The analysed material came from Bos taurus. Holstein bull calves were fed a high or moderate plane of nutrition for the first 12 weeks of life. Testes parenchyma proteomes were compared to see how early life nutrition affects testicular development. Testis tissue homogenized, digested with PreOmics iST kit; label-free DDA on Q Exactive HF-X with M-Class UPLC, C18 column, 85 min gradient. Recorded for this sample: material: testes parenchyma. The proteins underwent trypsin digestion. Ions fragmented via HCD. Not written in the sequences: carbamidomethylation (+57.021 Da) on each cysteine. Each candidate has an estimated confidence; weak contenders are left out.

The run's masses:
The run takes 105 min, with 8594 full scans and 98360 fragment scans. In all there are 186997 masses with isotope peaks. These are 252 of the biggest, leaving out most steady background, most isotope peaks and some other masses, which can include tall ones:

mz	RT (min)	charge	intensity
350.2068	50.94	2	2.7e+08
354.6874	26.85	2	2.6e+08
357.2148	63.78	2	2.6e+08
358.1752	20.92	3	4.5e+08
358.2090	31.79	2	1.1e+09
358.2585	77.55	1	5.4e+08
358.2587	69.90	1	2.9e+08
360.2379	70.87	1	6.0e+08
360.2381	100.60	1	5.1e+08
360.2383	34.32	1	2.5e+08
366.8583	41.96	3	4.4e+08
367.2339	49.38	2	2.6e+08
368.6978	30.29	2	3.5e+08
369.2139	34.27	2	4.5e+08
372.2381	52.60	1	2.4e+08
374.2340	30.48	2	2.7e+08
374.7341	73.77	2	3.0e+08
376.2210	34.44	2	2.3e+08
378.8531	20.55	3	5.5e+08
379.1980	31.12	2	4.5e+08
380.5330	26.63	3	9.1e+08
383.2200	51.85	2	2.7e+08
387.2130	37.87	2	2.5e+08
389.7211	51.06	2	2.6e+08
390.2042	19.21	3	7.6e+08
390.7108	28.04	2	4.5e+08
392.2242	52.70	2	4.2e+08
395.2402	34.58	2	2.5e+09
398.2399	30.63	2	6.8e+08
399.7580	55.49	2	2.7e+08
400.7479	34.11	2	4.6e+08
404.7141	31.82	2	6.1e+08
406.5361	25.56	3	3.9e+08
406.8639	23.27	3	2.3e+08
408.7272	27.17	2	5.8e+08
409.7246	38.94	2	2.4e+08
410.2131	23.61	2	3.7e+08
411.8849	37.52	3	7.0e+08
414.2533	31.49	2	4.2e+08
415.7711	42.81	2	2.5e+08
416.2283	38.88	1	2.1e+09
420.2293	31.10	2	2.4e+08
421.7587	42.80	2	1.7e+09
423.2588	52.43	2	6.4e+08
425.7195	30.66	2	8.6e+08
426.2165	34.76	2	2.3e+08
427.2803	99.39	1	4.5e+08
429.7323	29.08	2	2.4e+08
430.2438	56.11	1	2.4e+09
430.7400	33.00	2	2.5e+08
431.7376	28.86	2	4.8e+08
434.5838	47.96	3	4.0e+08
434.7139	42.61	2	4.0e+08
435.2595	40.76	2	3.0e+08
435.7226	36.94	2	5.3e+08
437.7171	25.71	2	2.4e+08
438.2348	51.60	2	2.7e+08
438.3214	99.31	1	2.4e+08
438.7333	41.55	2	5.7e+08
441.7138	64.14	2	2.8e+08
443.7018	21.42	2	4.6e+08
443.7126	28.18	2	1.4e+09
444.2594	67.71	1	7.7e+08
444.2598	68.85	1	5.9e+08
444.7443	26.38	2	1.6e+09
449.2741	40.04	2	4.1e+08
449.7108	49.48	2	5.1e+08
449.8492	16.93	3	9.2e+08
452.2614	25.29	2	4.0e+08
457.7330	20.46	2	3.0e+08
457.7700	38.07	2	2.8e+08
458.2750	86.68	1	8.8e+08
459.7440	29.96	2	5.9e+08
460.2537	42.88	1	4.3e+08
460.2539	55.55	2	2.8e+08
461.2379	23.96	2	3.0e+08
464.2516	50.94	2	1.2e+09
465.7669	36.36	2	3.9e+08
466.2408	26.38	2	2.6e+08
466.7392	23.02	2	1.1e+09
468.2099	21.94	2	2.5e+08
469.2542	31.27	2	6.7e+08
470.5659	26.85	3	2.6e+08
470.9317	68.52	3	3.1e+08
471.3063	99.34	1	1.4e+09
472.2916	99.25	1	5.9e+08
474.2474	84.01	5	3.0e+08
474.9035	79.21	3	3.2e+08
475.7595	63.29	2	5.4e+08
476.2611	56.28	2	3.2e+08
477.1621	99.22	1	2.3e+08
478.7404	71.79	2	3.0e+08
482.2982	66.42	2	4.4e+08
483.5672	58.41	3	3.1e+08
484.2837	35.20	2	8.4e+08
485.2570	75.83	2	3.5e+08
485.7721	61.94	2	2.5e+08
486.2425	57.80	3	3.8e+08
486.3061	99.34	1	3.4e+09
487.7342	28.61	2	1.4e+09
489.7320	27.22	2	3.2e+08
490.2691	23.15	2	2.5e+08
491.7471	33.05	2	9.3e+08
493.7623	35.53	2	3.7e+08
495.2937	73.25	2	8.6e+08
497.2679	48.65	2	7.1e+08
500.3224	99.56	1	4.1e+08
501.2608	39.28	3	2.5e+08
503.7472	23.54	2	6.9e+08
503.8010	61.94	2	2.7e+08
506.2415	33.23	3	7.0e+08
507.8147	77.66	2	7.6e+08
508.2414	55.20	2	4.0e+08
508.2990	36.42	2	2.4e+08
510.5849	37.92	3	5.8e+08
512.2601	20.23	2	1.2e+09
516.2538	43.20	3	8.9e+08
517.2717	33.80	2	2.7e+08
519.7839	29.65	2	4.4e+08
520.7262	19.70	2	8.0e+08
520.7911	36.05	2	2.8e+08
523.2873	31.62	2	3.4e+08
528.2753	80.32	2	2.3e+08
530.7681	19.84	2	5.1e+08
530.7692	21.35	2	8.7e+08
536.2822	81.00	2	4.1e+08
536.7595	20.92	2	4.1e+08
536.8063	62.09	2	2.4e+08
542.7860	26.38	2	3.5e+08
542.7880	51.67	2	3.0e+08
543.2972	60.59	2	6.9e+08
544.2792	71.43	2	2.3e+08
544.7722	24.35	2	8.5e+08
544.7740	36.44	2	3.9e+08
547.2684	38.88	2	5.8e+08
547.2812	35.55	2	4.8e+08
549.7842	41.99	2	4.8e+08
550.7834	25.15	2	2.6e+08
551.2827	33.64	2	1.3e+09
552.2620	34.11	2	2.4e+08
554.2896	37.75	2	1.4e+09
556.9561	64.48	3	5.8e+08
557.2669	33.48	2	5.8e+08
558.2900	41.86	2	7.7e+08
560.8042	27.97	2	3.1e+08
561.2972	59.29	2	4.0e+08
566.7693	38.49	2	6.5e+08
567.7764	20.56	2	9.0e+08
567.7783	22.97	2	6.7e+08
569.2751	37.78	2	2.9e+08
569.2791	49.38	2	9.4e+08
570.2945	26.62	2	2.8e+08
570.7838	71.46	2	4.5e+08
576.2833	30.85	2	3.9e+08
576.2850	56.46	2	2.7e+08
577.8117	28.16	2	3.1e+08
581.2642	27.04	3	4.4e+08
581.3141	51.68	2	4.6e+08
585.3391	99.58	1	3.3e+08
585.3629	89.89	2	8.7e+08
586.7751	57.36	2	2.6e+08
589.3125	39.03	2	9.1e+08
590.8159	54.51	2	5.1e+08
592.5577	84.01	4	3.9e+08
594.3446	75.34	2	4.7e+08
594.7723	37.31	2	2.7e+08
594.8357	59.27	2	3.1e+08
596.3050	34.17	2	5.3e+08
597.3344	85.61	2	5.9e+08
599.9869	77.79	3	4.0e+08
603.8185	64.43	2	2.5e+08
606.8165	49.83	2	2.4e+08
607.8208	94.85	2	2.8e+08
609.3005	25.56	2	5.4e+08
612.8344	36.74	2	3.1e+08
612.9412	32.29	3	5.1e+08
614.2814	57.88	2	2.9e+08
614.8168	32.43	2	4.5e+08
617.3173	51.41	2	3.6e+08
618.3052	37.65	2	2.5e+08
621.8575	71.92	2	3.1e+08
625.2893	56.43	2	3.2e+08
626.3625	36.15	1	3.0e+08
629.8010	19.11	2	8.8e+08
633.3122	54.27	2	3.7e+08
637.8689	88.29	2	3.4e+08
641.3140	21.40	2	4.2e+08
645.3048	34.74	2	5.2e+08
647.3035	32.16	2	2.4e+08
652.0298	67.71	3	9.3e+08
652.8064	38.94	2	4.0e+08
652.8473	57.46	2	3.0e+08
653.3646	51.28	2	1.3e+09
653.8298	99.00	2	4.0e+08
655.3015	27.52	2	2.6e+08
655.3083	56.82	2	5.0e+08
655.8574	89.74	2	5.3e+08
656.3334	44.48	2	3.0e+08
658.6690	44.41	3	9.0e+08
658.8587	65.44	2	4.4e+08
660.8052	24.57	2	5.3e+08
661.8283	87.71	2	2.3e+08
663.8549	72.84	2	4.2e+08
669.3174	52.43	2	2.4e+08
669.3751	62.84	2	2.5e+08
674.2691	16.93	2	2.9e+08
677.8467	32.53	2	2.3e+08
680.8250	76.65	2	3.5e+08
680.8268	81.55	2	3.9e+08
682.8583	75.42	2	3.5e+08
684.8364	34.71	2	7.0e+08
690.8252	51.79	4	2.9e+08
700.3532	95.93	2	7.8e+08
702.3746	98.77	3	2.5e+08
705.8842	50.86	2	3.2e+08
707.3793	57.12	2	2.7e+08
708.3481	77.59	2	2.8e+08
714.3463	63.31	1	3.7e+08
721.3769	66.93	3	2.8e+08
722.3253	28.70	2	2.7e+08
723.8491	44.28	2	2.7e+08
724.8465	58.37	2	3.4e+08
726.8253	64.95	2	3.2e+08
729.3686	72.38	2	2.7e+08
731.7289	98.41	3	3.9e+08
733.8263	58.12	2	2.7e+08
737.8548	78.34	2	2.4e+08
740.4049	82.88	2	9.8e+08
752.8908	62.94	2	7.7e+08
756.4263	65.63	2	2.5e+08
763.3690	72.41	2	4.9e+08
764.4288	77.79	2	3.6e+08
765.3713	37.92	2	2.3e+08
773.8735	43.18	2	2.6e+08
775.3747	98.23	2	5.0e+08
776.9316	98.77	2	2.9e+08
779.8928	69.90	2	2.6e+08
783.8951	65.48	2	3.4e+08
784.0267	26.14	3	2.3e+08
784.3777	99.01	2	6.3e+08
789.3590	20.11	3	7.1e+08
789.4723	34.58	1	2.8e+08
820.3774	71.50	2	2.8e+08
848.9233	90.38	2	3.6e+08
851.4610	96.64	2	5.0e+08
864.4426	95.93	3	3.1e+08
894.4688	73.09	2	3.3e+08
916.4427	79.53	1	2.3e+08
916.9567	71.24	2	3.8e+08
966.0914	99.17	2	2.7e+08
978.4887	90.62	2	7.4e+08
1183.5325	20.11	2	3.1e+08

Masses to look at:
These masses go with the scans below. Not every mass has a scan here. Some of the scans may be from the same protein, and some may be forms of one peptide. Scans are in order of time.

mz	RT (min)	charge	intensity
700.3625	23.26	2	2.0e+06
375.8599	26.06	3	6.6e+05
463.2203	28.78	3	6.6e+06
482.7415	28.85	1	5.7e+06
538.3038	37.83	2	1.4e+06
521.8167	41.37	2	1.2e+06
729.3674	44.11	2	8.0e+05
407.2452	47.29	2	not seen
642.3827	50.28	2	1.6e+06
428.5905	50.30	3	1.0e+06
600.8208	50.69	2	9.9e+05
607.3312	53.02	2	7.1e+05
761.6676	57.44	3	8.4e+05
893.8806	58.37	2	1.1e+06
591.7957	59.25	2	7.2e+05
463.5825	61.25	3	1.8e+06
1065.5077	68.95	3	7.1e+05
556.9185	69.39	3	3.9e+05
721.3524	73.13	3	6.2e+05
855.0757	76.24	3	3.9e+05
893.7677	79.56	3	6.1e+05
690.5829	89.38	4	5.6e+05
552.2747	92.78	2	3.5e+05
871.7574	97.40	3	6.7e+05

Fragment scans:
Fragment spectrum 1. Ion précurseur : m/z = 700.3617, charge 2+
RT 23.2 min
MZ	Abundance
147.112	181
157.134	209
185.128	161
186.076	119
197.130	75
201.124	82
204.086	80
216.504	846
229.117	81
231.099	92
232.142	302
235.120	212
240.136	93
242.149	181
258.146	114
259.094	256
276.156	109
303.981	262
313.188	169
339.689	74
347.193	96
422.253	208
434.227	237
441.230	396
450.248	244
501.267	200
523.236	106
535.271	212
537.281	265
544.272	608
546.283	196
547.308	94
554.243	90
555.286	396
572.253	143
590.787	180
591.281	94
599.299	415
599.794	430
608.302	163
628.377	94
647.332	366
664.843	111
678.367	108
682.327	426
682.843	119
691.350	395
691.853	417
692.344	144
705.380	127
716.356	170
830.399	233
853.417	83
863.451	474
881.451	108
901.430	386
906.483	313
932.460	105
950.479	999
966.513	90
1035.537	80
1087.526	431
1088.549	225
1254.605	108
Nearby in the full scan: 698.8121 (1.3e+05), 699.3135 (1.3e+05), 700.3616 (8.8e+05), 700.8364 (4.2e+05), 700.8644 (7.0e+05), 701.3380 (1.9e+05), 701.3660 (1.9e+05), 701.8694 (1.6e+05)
Best hit: ALQHSGTSALSAEK
How sure: 99%
Protein: Angiotensin-converting enzyme 2 (ACE2, Q58DD0)
Explained peaks: 147.112 -> y1; 157.134 -> a2; 185.128 -> b2; 201.124 -> int. LS; 242.149 -> int. LQ; 258.146 -> y2-H2O; 276.156 -> y2; 313.188 -> b3; 347.193 -> y3; 422.253 -> a4; 434.227 -> y4; 450.248 -> b4; 535.271 -> y11-H2O²⁺; 537.281 -> b5; 544.272 -> y11²⁺; 547.308 -> y5; 599.299 -> y12-H2O²⁺; 599.794 -> y12-NH3²⁺; 608.302 -> y12²⁺; 664.843 -> y13²⁺; 691.350 -> precursor-H2O²⁺; 691.853 -> precursor-NH3²⁺; 705.380 -> y7; 853.417 -> b9; 863.451 -> y9; 932.460 -> y10-H2O; 950.479 -> y10; 966.513 -> b10; 1087.526 -> y11

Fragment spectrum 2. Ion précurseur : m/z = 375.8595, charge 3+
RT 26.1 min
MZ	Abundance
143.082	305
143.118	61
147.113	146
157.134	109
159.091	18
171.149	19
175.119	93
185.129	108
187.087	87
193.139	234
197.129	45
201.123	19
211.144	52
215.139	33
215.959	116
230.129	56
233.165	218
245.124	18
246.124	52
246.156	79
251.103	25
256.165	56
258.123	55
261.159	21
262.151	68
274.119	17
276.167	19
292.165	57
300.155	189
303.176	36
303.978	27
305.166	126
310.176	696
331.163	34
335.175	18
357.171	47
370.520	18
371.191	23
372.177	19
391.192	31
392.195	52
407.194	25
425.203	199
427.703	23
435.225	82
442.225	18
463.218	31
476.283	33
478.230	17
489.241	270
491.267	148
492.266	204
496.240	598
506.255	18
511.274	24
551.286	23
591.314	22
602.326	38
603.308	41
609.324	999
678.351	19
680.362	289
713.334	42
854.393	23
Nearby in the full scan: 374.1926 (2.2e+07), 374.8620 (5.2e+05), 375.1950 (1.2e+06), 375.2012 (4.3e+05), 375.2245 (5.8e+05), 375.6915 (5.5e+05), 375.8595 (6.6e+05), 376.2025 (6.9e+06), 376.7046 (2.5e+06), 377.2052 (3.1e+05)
Best hit: EIGISDAQHR
How sure: 90%
Protein: Ankyrin repeat and SAM domain-containing protein 1A (ANKS1A, A0A3Q1MSQ6)
Explained peaks: 175.119 -> y1; 215.139 -> a2; 300.155 -> b3; 357.171 -> y6²⁺; 442.225 -> y8²⁺; 511.274 -> y4; 713.334 -> y6

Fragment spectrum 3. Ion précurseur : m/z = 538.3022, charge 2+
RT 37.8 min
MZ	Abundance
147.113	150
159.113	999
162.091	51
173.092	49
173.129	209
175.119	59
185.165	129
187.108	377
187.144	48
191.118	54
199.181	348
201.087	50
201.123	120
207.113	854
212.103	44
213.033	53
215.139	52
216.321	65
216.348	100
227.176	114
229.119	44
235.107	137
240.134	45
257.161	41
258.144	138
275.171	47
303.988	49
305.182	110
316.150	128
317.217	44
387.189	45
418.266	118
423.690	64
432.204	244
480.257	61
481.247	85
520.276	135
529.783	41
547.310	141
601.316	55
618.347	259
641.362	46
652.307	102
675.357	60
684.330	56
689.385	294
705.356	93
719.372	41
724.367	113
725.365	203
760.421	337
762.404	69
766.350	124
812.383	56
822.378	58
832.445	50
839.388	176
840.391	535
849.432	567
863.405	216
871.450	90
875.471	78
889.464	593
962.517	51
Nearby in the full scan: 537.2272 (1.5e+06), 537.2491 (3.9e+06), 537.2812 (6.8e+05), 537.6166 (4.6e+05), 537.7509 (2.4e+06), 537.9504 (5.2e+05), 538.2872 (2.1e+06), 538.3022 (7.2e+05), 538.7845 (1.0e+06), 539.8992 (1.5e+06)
Best hit: LLSSGTAEGLK
How sure: 98%
Protein: IgLON family member 5 (IGLON5, F1MN28)
Explained peaks: 147.113 -> y1; 199.181 -> a2; 227.176 -> b2; 317.217 -> y3; 601.316 -> y6-NH3; 618.347 -> y6; 762.404 -> y8; 849.432 -> y9; 962.517 -> y10
Looks chimeric with: SVEAAAELSAK (2+), giving 187.108 -> b2; 305.182 -> y3; 316.150 -> b3; 387.189 -> b4; 418.266 -> y4; 547.310 -> y5; 689.385 -> y7; 760.421 -> y8; 889.464 -> y9

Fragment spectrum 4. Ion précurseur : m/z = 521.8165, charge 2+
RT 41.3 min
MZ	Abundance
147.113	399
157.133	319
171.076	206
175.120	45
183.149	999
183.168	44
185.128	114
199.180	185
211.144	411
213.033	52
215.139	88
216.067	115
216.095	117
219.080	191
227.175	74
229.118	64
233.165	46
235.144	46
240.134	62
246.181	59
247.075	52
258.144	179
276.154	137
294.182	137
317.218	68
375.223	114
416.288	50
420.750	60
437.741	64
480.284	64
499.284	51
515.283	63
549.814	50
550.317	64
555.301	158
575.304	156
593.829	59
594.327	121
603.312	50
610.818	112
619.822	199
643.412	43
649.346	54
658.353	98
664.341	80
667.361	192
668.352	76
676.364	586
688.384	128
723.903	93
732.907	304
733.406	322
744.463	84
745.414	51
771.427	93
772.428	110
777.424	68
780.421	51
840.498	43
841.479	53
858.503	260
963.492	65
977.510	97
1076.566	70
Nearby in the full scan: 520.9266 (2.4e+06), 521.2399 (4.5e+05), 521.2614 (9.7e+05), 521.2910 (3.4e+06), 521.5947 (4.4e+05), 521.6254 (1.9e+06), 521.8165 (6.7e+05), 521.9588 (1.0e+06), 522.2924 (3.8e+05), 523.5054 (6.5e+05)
Best hit: AINTQVVAVK
How sure: 99%
Protein: Huntingtin-interacting protein 1 (HIP1, F1MWF0)
Explained peaks: 147.113 -> y1; 157.133 -> a2; 185.128 -> b2; 246.181 -> y2; 317.218 -> y3; 416.288 -> y4; 420.750 -> y8-H2O²⁺; 643.412 -> y6; 744.463 -> y7; 780.421 -> b8-NH3; 840.498 -> y8-H2O; 841.479 -> y8-NH3; 858.503 -> y8

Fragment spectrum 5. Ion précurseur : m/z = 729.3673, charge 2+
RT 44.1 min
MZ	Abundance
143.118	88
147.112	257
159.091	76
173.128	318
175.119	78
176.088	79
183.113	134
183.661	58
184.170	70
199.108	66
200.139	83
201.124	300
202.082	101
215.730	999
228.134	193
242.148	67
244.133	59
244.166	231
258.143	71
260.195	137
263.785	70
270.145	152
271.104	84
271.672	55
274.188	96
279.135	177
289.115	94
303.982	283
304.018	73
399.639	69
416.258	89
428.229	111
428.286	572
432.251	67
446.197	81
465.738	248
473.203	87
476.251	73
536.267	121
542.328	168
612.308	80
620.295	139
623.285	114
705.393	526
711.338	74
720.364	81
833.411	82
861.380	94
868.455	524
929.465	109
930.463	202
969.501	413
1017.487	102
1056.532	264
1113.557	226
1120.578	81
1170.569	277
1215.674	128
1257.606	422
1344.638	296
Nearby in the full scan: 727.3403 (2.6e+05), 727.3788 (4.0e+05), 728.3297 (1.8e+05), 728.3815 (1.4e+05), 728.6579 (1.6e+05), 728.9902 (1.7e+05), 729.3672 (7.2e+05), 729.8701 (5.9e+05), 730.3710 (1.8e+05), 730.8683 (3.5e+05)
Best hit: ISSGGSTYYNPALK
How sure: 99%
Protein: Ig-like domain-containing protein (A0ABI0NJN8)
Explained peaks: 147.112 -> y1; 173.128 -> a2; 183.113 -> b2-H2O; 201.124 -> b2; 202.082 -> int. SGG; 260.195 -> y2; 270.145 -> b3-H2O; 289.115 -> int. SSGG; 428.286 -> y4; 476.251 -> y8-H2O²⁺; 542.328 -> y5; 705.393 -> y6; 720.364 -> precursor-H2O²⁺; 868.455 -> y7; 969.501 -> y8; 1056.532 -> y9; 1113.557 -> y10; 1170.569 -> y11; 1257.606 -> y12; 1344.638 -> y13

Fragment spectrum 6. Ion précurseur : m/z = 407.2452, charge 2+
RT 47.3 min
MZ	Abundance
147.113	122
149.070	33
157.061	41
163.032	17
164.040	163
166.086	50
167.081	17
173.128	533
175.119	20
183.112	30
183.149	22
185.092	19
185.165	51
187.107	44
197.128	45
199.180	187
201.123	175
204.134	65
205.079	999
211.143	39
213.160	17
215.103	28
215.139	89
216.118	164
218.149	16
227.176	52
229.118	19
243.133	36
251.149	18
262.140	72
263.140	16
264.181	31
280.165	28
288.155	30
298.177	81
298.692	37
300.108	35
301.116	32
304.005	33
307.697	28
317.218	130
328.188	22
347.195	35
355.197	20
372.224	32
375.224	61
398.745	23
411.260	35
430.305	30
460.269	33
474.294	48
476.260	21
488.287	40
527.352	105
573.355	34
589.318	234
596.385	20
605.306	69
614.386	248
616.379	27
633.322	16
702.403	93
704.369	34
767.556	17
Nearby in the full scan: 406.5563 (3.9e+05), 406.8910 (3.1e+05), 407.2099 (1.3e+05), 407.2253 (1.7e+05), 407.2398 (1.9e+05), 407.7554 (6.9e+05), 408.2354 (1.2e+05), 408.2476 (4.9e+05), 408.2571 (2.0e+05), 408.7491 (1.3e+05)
Best hit: QASPVALK
How sure: 50%
Protein: Neuropeptide Y receptor type 1 (NPY1R, Q1RMU8), if the peptide is right
Explained peaks: 147.113 -> y1; 264.181 -> y5²⁺; 298.692 -> y6-H2O²⁺; 307.697 -> y6²⁺; 430.305 -> y4; 527.352 -> y5; 614.386 -> y6

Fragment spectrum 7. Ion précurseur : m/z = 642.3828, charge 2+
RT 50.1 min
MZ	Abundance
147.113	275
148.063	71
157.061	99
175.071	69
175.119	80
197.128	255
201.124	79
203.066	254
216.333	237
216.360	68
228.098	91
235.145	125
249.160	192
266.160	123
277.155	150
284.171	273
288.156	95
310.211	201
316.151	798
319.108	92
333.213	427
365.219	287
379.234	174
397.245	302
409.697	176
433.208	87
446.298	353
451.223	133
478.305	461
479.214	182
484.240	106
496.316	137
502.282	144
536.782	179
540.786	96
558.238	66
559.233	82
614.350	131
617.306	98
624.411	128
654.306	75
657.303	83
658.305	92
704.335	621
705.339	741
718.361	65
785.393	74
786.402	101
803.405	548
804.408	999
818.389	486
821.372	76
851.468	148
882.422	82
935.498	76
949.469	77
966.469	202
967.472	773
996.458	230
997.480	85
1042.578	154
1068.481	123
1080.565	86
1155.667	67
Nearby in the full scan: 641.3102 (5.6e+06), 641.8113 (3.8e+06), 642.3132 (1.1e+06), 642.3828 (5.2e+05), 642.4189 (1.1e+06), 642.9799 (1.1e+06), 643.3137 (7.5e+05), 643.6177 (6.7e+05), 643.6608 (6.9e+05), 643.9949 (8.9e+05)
Best hit: KLVESLPQEIK
How sure: 90%
Protein: Large ribosomal subunit protein bL12m (MRPL12, Q7YR75)
Explained peaks: 147.113 -> y1; 614.350 -> y5; 1042.578 -> y9; 1155.667 -> y10

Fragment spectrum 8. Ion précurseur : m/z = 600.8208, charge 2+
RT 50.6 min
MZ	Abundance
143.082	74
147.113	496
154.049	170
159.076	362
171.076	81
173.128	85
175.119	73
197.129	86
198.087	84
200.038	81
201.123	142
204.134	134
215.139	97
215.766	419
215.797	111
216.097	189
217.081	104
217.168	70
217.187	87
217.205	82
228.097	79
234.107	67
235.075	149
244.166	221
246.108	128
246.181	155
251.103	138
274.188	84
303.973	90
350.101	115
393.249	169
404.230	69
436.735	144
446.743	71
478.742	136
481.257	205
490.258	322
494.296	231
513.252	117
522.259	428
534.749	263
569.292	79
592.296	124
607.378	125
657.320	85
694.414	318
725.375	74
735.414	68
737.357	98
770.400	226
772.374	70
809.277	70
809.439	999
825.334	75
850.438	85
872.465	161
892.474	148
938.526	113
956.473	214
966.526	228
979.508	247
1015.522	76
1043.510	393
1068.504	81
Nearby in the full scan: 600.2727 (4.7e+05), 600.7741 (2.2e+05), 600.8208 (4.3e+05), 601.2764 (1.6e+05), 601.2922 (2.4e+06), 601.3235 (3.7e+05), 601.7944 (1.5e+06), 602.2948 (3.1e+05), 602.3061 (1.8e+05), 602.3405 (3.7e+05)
Best hit: GSALHEAALFGK
How sure: 99%
Protein: Ankyrin repeat and SAM domain-containing protein 1A (ANKS1A, A0A3Q1MSQ6)
Explained peaks: 147.113 -> y1; 198.087 -> b3-H2O; 204.134 -> y2; 216.097 -> b3; 436.735 -> y8²⁺; 490.258 -> b10-H2O²⁺; 735.414 -> y7; 737.357 -> b8; 850.438 -> b9; 872.465 -> y8; 979.508 -> b10-H2O
Looks chimeric with: SASM(+15.99)DSLTFVK (2+), giving 159.076 -> b2; 246.108 -> b3; 246.181 -> y2; 393.249 -> y3; 494.296 -> y4; 607.378 -> y5; 694.414 -> y6; 809.439 -> y7; 956.473 -> y8; 1043.510 -> y9

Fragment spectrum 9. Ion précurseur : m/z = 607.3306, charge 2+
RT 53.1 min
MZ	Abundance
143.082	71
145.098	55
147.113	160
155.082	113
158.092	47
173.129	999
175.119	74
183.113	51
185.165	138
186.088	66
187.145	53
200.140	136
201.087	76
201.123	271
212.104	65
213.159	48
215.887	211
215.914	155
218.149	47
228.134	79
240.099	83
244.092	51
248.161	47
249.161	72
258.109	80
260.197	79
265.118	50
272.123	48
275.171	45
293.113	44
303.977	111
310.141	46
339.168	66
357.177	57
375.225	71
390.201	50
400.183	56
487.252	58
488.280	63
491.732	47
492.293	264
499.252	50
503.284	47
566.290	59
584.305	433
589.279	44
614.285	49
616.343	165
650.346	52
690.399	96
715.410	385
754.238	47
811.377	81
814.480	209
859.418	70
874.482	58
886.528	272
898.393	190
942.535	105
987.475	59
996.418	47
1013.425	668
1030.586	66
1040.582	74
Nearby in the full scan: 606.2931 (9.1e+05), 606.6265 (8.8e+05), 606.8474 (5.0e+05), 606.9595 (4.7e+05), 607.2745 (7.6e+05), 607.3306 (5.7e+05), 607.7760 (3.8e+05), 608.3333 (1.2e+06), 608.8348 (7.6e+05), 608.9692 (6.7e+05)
Best hit: AAEQVVQEALR
How sure: 99%
Protein: Huntingtin-interacting protein 1 (HIP1, F1MWF0)
Explained peaks: 143.082 -> b2; 158.092 -> y1-NH3; 175.119 -> y1; 272.123 -> b3; 400.183 -> b4; 488.280 -> y4; 499.252 -> b5; 616.343 -> y5; 715.410 -> y6; 814.480 -> y7; 942.535 -> y8
Looks chimeric with: EAVGEGAVLYEDPPDQK (3+), giving 147.113 -> y1; 201.087 -> b2; 275.171 -> y2; 357.177 -> b4; 390.201 -> y3; 487.252 -> y4; 584.305 -> y5

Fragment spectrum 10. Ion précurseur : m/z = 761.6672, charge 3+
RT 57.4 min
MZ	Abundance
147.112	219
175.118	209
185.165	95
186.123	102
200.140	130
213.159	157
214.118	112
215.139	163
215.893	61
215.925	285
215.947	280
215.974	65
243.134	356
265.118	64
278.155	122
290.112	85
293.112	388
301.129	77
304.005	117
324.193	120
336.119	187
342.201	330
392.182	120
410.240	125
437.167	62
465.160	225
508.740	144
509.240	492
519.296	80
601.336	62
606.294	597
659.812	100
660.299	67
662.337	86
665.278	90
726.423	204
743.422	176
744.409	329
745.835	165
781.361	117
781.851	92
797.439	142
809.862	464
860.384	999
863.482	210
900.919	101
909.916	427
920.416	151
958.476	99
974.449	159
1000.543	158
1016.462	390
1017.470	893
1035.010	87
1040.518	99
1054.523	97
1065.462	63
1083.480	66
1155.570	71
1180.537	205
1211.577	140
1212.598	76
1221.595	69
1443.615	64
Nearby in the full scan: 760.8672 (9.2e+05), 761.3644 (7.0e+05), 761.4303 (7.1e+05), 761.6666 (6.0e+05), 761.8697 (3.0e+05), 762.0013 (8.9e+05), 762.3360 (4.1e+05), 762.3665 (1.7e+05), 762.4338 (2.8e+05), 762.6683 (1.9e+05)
Best hit: GDYEVTGAGDYDYSRDQLMK
How sure: 99%
Protein: Angiotensin-converting enzyme 2 (ACE2, Q58DD0)
Explained peaks: 147.112 -> y1; 278.155 -> y2; 336.119 -> b3; 392.182 -> int. YEV; 437.167 -> a4; 465.160 -> b4; 519.296 -> y4; 659.812 -> y10²⁺; 665.278 -> b6; 745.835 -> y12²⁺; 781.361 -> y13²⁺; 809.862 -> y14²⁺; 860.384 -> y15²⁺; 900.919 -> y16-H2O²⁺; 909.916 -> y16²⁺; 974.449 -> y17²⁺; 1040.518 -> y8

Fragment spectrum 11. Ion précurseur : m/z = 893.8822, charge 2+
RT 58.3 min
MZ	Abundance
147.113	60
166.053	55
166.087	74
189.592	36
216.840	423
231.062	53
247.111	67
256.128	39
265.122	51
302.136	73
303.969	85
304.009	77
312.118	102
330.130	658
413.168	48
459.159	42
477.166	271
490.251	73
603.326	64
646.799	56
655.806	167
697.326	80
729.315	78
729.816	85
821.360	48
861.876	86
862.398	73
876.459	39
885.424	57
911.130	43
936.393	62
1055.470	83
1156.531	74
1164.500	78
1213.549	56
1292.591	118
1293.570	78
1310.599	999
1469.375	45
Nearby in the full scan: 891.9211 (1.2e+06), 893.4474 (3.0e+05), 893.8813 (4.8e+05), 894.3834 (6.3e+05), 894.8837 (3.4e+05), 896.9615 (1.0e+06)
Best hit: DDVM(+15.99)PGTYCEIDLDK
How sure: 99%
Protein: Transmembrane 9 superfamily member (TM9SF3, E1BMF1)
Explained peaks: 147.113 -> y1; 231.062 -> b2; 247.111 -> int. VM(+15.99); 256.128 -> int. PGT; 302.136 -> a3; 312.118 -> b3-H2O; 330.130 -> b3; 413.168 -> b4-CH4SO; 459.159 -> b4-H2O; 477.166 -> b4; 490.251 -> y4; 603.326 -> y5; 646.799 -> y11-H2O²⁺; 655.806 -> y11²⁺; 729.315 -> y12²⁺; 729.816 -> y12²⁺ iso1; 861.876 -> precursor-CH4SO²⁺; 1055.470 -> y8; 1156.531 -> y9; 1213.549 -> y10; 1292.591 -> y11-H2O; 1293.570 -> y11-NH3; 1310.599 -> y11

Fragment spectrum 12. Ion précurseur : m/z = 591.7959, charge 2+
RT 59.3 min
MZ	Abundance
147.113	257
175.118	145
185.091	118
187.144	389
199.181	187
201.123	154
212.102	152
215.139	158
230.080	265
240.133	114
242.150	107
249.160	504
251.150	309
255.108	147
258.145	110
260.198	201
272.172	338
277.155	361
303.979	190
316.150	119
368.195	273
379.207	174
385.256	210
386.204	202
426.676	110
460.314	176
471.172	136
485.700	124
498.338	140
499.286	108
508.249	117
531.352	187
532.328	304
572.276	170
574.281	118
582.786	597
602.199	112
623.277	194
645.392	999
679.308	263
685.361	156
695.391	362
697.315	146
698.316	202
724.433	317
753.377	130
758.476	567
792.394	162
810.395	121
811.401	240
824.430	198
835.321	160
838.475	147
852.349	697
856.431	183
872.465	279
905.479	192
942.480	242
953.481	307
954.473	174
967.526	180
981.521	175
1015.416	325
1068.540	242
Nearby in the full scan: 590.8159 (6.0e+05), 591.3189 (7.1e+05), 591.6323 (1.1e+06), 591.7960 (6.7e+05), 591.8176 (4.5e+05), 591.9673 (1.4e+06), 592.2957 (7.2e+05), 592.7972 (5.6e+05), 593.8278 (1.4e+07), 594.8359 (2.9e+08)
Best hit: QTEEYFLPR
How sure: 99%
Protein: Glutamine-dependent NAD(+) synthetase (NADSYN1, Q3ZBF0)
Explained peaks: 175.118 -> y1; 212.102 -> b2-H2O; 272.172 -> y2; 385.256 -> y3; 471.172 -> b4-NH3; 532.328 -> y4; 582.786 -> precursor-H2O²⁺; 695.391 -> y5; 824.430 -> y6; 953.481 -> y7
Looks chimeric with: LHQEDNDYINASLIK (3+), giving 147.113 -> y1; 251.150 -> b2; 260.198 -> y2; 379.207 -> b3; 460.314 -> y4; 508.249 -> b4; 531.352 -> y5; 623.277 -> b5; 645.392 -> y6; 758.476 -> y7; 852.349 -> b7; 1015.416 -> b8

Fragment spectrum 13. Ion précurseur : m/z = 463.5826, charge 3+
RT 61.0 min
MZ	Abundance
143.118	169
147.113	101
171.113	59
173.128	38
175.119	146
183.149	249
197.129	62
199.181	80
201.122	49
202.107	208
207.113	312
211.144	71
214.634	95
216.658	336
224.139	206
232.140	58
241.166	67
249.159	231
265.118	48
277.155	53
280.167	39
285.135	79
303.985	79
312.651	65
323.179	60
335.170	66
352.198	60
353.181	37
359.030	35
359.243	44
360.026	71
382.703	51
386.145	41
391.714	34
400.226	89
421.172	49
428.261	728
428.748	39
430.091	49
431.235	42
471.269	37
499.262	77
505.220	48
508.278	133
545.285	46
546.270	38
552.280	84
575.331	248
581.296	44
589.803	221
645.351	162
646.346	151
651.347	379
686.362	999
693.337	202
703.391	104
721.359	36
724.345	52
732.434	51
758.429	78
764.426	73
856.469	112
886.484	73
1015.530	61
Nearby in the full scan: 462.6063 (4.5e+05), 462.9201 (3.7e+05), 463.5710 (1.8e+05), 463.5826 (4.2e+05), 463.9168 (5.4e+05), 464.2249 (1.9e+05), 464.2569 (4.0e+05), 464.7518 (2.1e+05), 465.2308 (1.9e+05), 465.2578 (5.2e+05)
Best hit: PLYEQLHAYVR
How sure: 99%
Protein: Angiotensin-converting enzyme 2 (ACE2, Q58DD0)
Explained peaks: 175.119 -> y1; 183.149 -> a2; 211.144 -> b2; 323.179 -> y5²⁺; 499.262 -> y8-H2O²⁺; 508.278 -> y4; 581.296 -> y9-NH3²⁺; 589.803 -> y9²⁺; 645.351 -> y5; 646.346 -> y10²⁺; 758.429 -> y6; 886.484 -> y7; 1015.530 -> y8

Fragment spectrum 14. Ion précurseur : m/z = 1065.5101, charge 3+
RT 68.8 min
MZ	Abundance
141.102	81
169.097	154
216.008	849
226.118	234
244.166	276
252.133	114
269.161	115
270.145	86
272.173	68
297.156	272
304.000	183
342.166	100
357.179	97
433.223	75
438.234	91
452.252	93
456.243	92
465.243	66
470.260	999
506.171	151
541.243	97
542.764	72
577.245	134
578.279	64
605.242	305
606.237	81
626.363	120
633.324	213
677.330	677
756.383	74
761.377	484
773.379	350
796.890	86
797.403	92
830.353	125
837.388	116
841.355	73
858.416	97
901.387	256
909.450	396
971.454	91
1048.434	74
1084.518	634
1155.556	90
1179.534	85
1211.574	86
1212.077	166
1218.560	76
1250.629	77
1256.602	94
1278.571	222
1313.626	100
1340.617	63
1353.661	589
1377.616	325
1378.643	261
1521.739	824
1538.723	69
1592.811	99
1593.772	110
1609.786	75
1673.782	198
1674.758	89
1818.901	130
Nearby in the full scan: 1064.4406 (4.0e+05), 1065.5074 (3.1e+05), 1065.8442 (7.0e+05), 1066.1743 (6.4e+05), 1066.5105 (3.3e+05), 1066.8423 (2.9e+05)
Best hit: IQDVGLM(+15.99)PMGGM(+31.99)VPGAAPAPTAPEAAEEDVPK
How sure: 20%
Runners-up: IQDVGLM(+15.99)PM(+31.99)GGMVPGAAPAPTAPEAAEEDVPK 15%
Protein: Large ribosomal subunit protein bL12m (MRPL12, Q7YR75), if the peptide is right
Explained peaks (top candidate): 141.102 -> int. AP-CO; 169.097 -> int. AP; 226.118 -> int. PGA; 244.166 -> y2; 252.133 -> int. APT-H2O; 270.145 -> int. APT; 297.156 -> int. PGAA; 357.179 -> b3; 438.234 -> b4-H2O; 456.243 -> b4; 465.243 -> int. PGAAPA; 506.171 -> int. PMGGM(+31.99); 542.764 -> y10²⁺; 578.279 -> y11²⁺; 605.242 -> int. PMGGM(+31.99)V; 677.330 -> y13²⁺; 761.377 -> y15²⁺; 773.379 -> b7; 796.890 -> y16²⁺; 858.416 -> y8; 909.450 -> y19²⁺; 1084.518 -> y10; 1155.556 -> y11; 1211.574 -> y25²⁺; 1212.077 -> y25²⁺ iso1; 1256.602 -> y12; 1278.571 -> b12; 1313.626 -> b13-CH4SO; 1353.661 -> y13; 1377.616 -> b13; 1521.739 -> y15; 1592.811 -> y16; 1673.782 -> b17

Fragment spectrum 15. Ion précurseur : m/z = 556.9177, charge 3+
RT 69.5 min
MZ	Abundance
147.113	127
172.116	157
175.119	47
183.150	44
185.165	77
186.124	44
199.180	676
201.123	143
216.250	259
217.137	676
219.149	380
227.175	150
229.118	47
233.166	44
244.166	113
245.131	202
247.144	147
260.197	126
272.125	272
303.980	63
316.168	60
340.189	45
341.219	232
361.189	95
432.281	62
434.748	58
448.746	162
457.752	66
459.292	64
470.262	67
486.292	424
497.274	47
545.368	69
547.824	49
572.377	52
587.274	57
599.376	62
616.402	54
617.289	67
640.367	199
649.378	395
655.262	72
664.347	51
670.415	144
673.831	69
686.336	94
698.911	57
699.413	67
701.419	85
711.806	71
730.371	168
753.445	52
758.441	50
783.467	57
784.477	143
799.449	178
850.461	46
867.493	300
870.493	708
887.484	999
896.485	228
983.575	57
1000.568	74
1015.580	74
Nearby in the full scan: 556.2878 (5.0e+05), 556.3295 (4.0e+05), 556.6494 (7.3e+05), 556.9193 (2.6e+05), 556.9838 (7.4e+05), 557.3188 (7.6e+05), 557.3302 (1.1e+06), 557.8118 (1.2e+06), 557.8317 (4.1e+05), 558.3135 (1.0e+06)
Best hit: no peptide assigned
Some peaks fit a peptide that may have been co-isolated: MIAEAIPELK (2+), giving 147.113 -> y1; 245.131 -> b2; 260.197 -> y2; 316.168 -> b3; 486.292 -> y4; 599.376 -> y5; 670.415 -> y6; 870.493 -> y8; 983.575 -> y9

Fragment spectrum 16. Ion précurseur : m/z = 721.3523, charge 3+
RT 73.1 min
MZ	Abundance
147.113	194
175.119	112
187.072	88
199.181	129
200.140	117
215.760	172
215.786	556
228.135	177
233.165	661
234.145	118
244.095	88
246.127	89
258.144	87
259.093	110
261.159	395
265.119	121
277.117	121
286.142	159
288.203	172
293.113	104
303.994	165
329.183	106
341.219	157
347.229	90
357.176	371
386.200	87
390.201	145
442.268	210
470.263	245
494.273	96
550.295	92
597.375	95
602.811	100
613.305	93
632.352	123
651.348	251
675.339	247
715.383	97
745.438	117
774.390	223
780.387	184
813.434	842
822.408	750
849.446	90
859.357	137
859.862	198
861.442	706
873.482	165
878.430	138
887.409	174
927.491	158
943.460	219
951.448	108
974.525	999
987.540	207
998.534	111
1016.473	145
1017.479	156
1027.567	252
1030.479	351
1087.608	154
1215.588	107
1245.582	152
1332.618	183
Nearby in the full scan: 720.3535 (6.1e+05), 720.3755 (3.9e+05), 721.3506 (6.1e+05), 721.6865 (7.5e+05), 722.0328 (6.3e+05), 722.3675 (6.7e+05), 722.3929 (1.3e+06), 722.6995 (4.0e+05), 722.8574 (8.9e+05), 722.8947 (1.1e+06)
Best hit: LFEEPTLSSCAGSADHLLSK
How sure: 99%
Protein: Huntingtin-interacting protein 1 (HIP1, F1MWF0)
Explained peaks: 147.113 -> y1; 233.165 -> a2; 234.145 -> y2; 261.159 -> b2; 347.229 -> y3; 390.201 -> b3; 597.375 -> y5; 822.408 -> y16²⁺; 878.430 -> y17-NH3²⁺; 927.491 -> y9; 951.448 -> y18²⁺; 998.534 -> y10; 1016.473 -> y19-NH3²⁺; 1245.582 -> y12; 1332.618 -> y13

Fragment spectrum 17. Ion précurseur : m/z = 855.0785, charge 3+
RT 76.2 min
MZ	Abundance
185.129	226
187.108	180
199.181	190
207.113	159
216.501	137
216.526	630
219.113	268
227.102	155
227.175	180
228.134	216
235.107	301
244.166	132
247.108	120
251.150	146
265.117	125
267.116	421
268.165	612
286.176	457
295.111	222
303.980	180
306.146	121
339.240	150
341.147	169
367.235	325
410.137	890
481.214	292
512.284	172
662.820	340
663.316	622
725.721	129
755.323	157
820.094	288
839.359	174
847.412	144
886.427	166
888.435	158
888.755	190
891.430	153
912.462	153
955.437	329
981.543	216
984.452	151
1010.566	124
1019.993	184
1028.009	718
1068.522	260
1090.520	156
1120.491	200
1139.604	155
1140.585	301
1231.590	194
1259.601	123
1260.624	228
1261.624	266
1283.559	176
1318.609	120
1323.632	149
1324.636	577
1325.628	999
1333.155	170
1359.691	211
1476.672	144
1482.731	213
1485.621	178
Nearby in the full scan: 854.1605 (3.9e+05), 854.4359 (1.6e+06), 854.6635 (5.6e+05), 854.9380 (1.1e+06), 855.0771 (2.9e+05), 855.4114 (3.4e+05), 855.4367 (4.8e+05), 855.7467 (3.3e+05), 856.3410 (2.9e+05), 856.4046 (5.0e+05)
Best hit: YMDVPENNQLGYEAGSVALHVEK
How sure: 90%
Protein: dipeptidyl-peptidase IV (DPP9, A0AAA9TPR5)
Explained peaks: 267.116 -> a2; 295.111 -> b2; 410.137 -> b3; 512.284 -> y4; 1010.566 -> y10; 1028.009 -> y19²⁺; 1139.604 -> y11; 1359.691 -> y13

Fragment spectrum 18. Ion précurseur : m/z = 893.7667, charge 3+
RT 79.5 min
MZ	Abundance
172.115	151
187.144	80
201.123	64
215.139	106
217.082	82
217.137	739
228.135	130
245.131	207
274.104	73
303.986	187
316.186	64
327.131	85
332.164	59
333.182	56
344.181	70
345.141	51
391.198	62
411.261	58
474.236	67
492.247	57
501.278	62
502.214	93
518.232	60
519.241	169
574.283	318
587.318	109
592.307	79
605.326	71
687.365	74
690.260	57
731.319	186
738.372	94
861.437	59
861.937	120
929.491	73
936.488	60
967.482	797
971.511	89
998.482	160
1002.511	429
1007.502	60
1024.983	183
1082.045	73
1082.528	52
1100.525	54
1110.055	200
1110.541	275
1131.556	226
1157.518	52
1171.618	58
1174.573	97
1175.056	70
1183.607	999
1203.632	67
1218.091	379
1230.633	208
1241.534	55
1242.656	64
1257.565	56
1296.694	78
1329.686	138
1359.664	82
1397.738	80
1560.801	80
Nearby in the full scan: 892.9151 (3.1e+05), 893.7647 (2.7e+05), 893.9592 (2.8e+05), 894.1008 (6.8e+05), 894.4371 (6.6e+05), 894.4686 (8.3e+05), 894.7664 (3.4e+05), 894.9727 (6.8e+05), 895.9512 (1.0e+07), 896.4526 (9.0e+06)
Best hit: MISEGLDPDLLERPDAPVPDGEGEK
How sure: 90%
Protein: WASH complex subunit 3 (WASHC3, Q05B58)
Explained peaks: 217.137 -> a2; 245.131 -> b2; 274.104 -> int. SEG; 332.164 -> b3; 333.182 -> y3; 502.214 -> y5-NH3; 518.232 -> b5; 519.241 -> y5; 731.319 -> y7; 861.437 -> y16²⁺; 861.937 -> y16²⁺ iso1; 967.482 -> y18²⁺; 998.482 -> y10; 1024.983 -> y19²⁺; 1100.525 -> b21-H2O²⁺; 1110.055 -> y21²⁺; 1174.573 -> y22²⁺; 1218.091 -> y23²⁺
Looks chimeric with: VQYTLPDGSTLNVGPAR (2+), giving 228.135 -> b2; 391.198 -> b3; 492.247 -> b4; 1183.607 -> y12; 1296.694 -> y13; 1397.738 -> y14; 1560.801 -> y15

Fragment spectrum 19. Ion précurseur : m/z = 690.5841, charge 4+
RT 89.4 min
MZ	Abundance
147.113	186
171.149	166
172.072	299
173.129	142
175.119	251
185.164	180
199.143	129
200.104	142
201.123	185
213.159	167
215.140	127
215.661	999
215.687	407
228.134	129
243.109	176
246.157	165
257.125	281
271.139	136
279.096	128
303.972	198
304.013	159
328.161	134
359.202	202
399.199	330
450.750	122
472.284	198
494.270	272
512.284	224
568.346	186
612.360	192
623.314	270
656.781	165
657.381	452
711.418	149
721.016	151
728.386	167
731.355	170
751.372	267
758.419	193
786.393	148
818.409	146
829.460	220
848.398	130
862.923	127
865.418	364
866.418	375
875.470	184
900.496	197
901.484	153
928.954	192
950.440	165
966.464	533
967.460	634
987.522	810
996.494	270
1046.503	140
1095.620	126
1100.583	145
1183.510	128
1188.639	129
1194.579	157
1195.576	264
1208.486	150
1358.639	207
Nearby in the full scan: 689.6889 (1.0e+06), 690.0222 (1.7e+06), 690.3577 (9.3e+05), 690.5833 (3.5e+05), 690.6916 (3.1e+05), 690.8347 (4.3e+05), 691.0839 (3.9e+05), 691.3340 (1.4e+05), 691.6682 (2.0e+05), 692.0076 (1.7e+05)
Best hit: NGANEGFHEAVGEIM(+15.99)SLSAATPHYLK
How sure: 90%
Protein: Angiotensin-converting enzyme 2 (ACE2, Q58DD0)
Explained peaks: 147.113 -> y1; 172.072 -> b2; 228.134 -> int. AVG; 243.109 -> b3; 450.750 -> y8²⁺; 494.270 -> y9²⁺; 656.781 -> b13²⁺; 758.419 -> y6; 829.460 -> y7; 900.496 -> y8; 987.522 -> y9; 1183.510 -> b12
Looks chimeric with: GAQAAIVVYDITNQETFAR (3+), giving 175.119 -> y1; 246.157 -> y2; 257.125 -> b3; 328.161 -> b4; 399.199 -> b5; 512.284 -> b6; 623.314 -> y5; 751.372 -> y6; 865.418 -> y7; 966.464 -> y8; 1194.579 -> y10

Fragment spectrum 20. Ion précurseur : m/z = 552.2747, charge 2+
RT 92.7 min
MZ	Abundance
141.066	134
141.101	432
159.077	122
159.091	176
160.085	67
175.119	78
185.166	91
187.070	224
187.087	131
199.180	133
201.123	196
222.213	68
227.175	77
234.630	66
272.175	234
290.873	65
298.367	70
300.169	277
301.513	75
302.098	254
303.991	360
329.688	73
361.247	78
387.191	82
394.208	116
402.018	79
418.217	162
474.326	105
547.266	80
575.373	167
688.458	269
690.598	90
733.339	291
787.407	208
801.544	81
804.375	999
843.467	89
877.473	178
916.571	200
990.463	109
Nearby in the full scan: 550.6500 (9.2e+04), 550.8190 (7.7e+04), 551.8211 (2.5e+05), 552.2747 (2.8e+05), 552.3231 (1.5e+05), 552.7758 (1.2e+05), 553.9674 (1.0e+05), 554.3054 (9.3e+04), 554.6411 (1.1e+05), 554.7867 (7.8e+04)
Best hit: LWAWEGWR
How sure: 99%
Protein: Angiotensin-converting enzyme 2 (ACE2, Q58DD0)
Explained peaks: 159.091 -> imm. W; 175.119 -> y1; 272.175 -> a2; 300.169 -> b2; 418.217 -> y3; 547.266 -> y4; 733.339 -> y5; 804.375 -> y6; 990.463 -> y7

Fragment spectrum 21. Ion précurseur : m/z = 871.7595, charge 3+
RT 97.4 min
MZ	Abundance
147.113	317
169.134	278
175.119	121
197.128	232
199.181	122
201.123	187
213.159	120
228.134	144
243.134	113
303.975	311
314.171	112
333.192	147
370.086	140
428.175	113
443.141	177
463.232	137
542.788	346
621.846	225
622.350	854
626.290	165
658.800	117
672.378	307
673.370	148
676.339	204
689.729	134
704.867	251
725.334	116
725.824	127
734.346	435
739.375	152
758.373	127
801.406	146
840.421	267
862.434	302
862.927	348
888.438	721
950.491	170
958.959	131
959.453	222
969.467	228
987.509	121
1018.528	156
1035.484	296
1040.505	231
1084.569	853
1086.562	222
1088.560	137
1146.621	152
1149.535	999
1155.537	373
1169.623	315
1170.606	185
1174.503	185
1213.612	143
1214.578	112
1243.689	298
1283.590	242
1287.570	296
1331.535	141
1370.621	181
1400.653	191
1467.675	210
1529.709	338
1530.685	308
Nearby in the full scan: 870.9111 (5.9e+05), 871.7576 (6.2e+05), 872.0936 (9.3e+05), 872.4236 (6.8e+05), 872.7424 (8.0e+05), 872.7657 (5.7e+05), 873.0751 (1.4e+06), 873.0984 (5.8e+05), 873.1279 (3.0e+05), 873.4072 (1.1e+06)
Best hit: VDFALSCHEDLLEPVSEPIEWK
How sure: 90%
Protein: Glutamine-dependent NAD(+) synthetase (NADSYN1, Q3ZBF0)
Explained peaks: 147.113 -> y1; 333.192 -> y2; 542.788 -> y9²⁺; 672.378 -> y5; 987.509 -> y8; 1084.569 -> y9; 1213.612 -> y10; 1287.570 -> b11; 1400.653 -> b12
Looks chimeric with: GSIRDFPDFNPSQDAETLYNAMK (3+), giving 463.232 -> y4; 676.339 -> b6; 969.467 -> y8; 1035.484 -> b9; 1040.505 -> y9; 1149.535 -> b10; 1155.537 -> y10; 1283.590 -> y11; 1370.621 -> y12; 1467.675 -> y13

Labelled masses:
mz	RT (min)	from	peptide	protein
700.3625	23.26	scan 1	ALQHSGTSALSAEK	ACE2
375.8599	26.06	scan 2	EIGISDAQHR	ANKS1A
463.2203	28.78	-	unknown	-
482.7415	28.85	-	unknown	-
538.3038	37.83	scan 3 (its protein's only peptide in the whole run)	LLSSGTAEGLK	IGLON5 (rests on one peptide)
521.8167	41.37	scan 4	AINTQVVAVK	HIP1
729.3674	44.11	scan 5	ISSGGSTYYNPALK	Ig-like domain-containing protein (A0ABI0NJN8)
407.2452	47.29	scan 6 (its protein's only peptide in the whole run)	QASPVALK (only a guess)	NPY1R, if the peptide is right (rests on one peptide)
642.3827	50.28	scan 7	KLVESLPQEIK	MRPL12
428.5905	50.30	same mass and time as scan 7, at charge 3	KLVESLPQEIK	MRPL12
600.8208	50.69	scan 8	GSALHEAALFGK	ANKS1A
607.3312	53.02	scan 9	AAEQVVQEALR	HIP1
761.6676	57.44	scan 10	GDYEVTGAGDYDYSRDQLMK	ACE2
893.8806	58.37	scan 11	DDVM(+15.99)PGTYCEIDLDK	TM9SF3
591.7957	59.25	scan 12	QTEEYFLPR	NADSYN1
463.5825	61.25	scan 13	PLYEQLHAYVR	ACE2
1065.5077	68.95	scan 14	IQDVGLM(+15.99)PMGGM(+31.99)VPGAAPAPTAPEAAEEDVPK (only a guess)	MRPL12, if the peptide is right
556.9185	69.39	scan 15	unknown	-
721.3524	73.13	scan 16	LFEEPTLSSCAGSADHLLSK	HIP1
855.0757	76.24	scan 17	YMDVPENNQLGYEAGSVALHVEK	DPP9
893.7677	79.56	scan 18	MISEGLDPDLLERPDAPVPDGEGEK	WASHC3
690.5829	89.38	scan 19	NGANEGFHEAVGEIM(+15.99)SLSAATPHYLK	ACE2
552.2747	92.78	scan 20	LWAWEGWR	ACE2
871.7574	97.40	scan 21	VDFALSCHEDLLEPVSEPIEWK	NADSYN1

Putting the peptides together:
- Scans 1, 10, 13, 19 and 20: 5 peptides of Angiotensin-converting enzyme 2 (ACE2, Q58DD0). These scans cover residues 99-112, 161-168, 204-223, 234-244 and 393-418 of its 804 residues.
- Scans 2 and 8: 2 peptides of Ankyrin repeat and SAM domain-containing protein 1A (ANKS1A, A0A3Q1MSQ6). These scans cover residues 273-284 and 765-774 of its 1192 residues.
- Scans 4, 9 and 16: 3 peptides of Huntingtin-interacting protein 1 (HIP1, F1MWF0). These scans cover residues 47-56 and 631-661 of its 1038 residues.
- Scans 12 and 21: 2 peptides of Glutamine-dependent NAD(+) synthetase (NADSYN1, Q3ZBF0). These scans cover residues 137-145 and 303-324 of its 706 residues.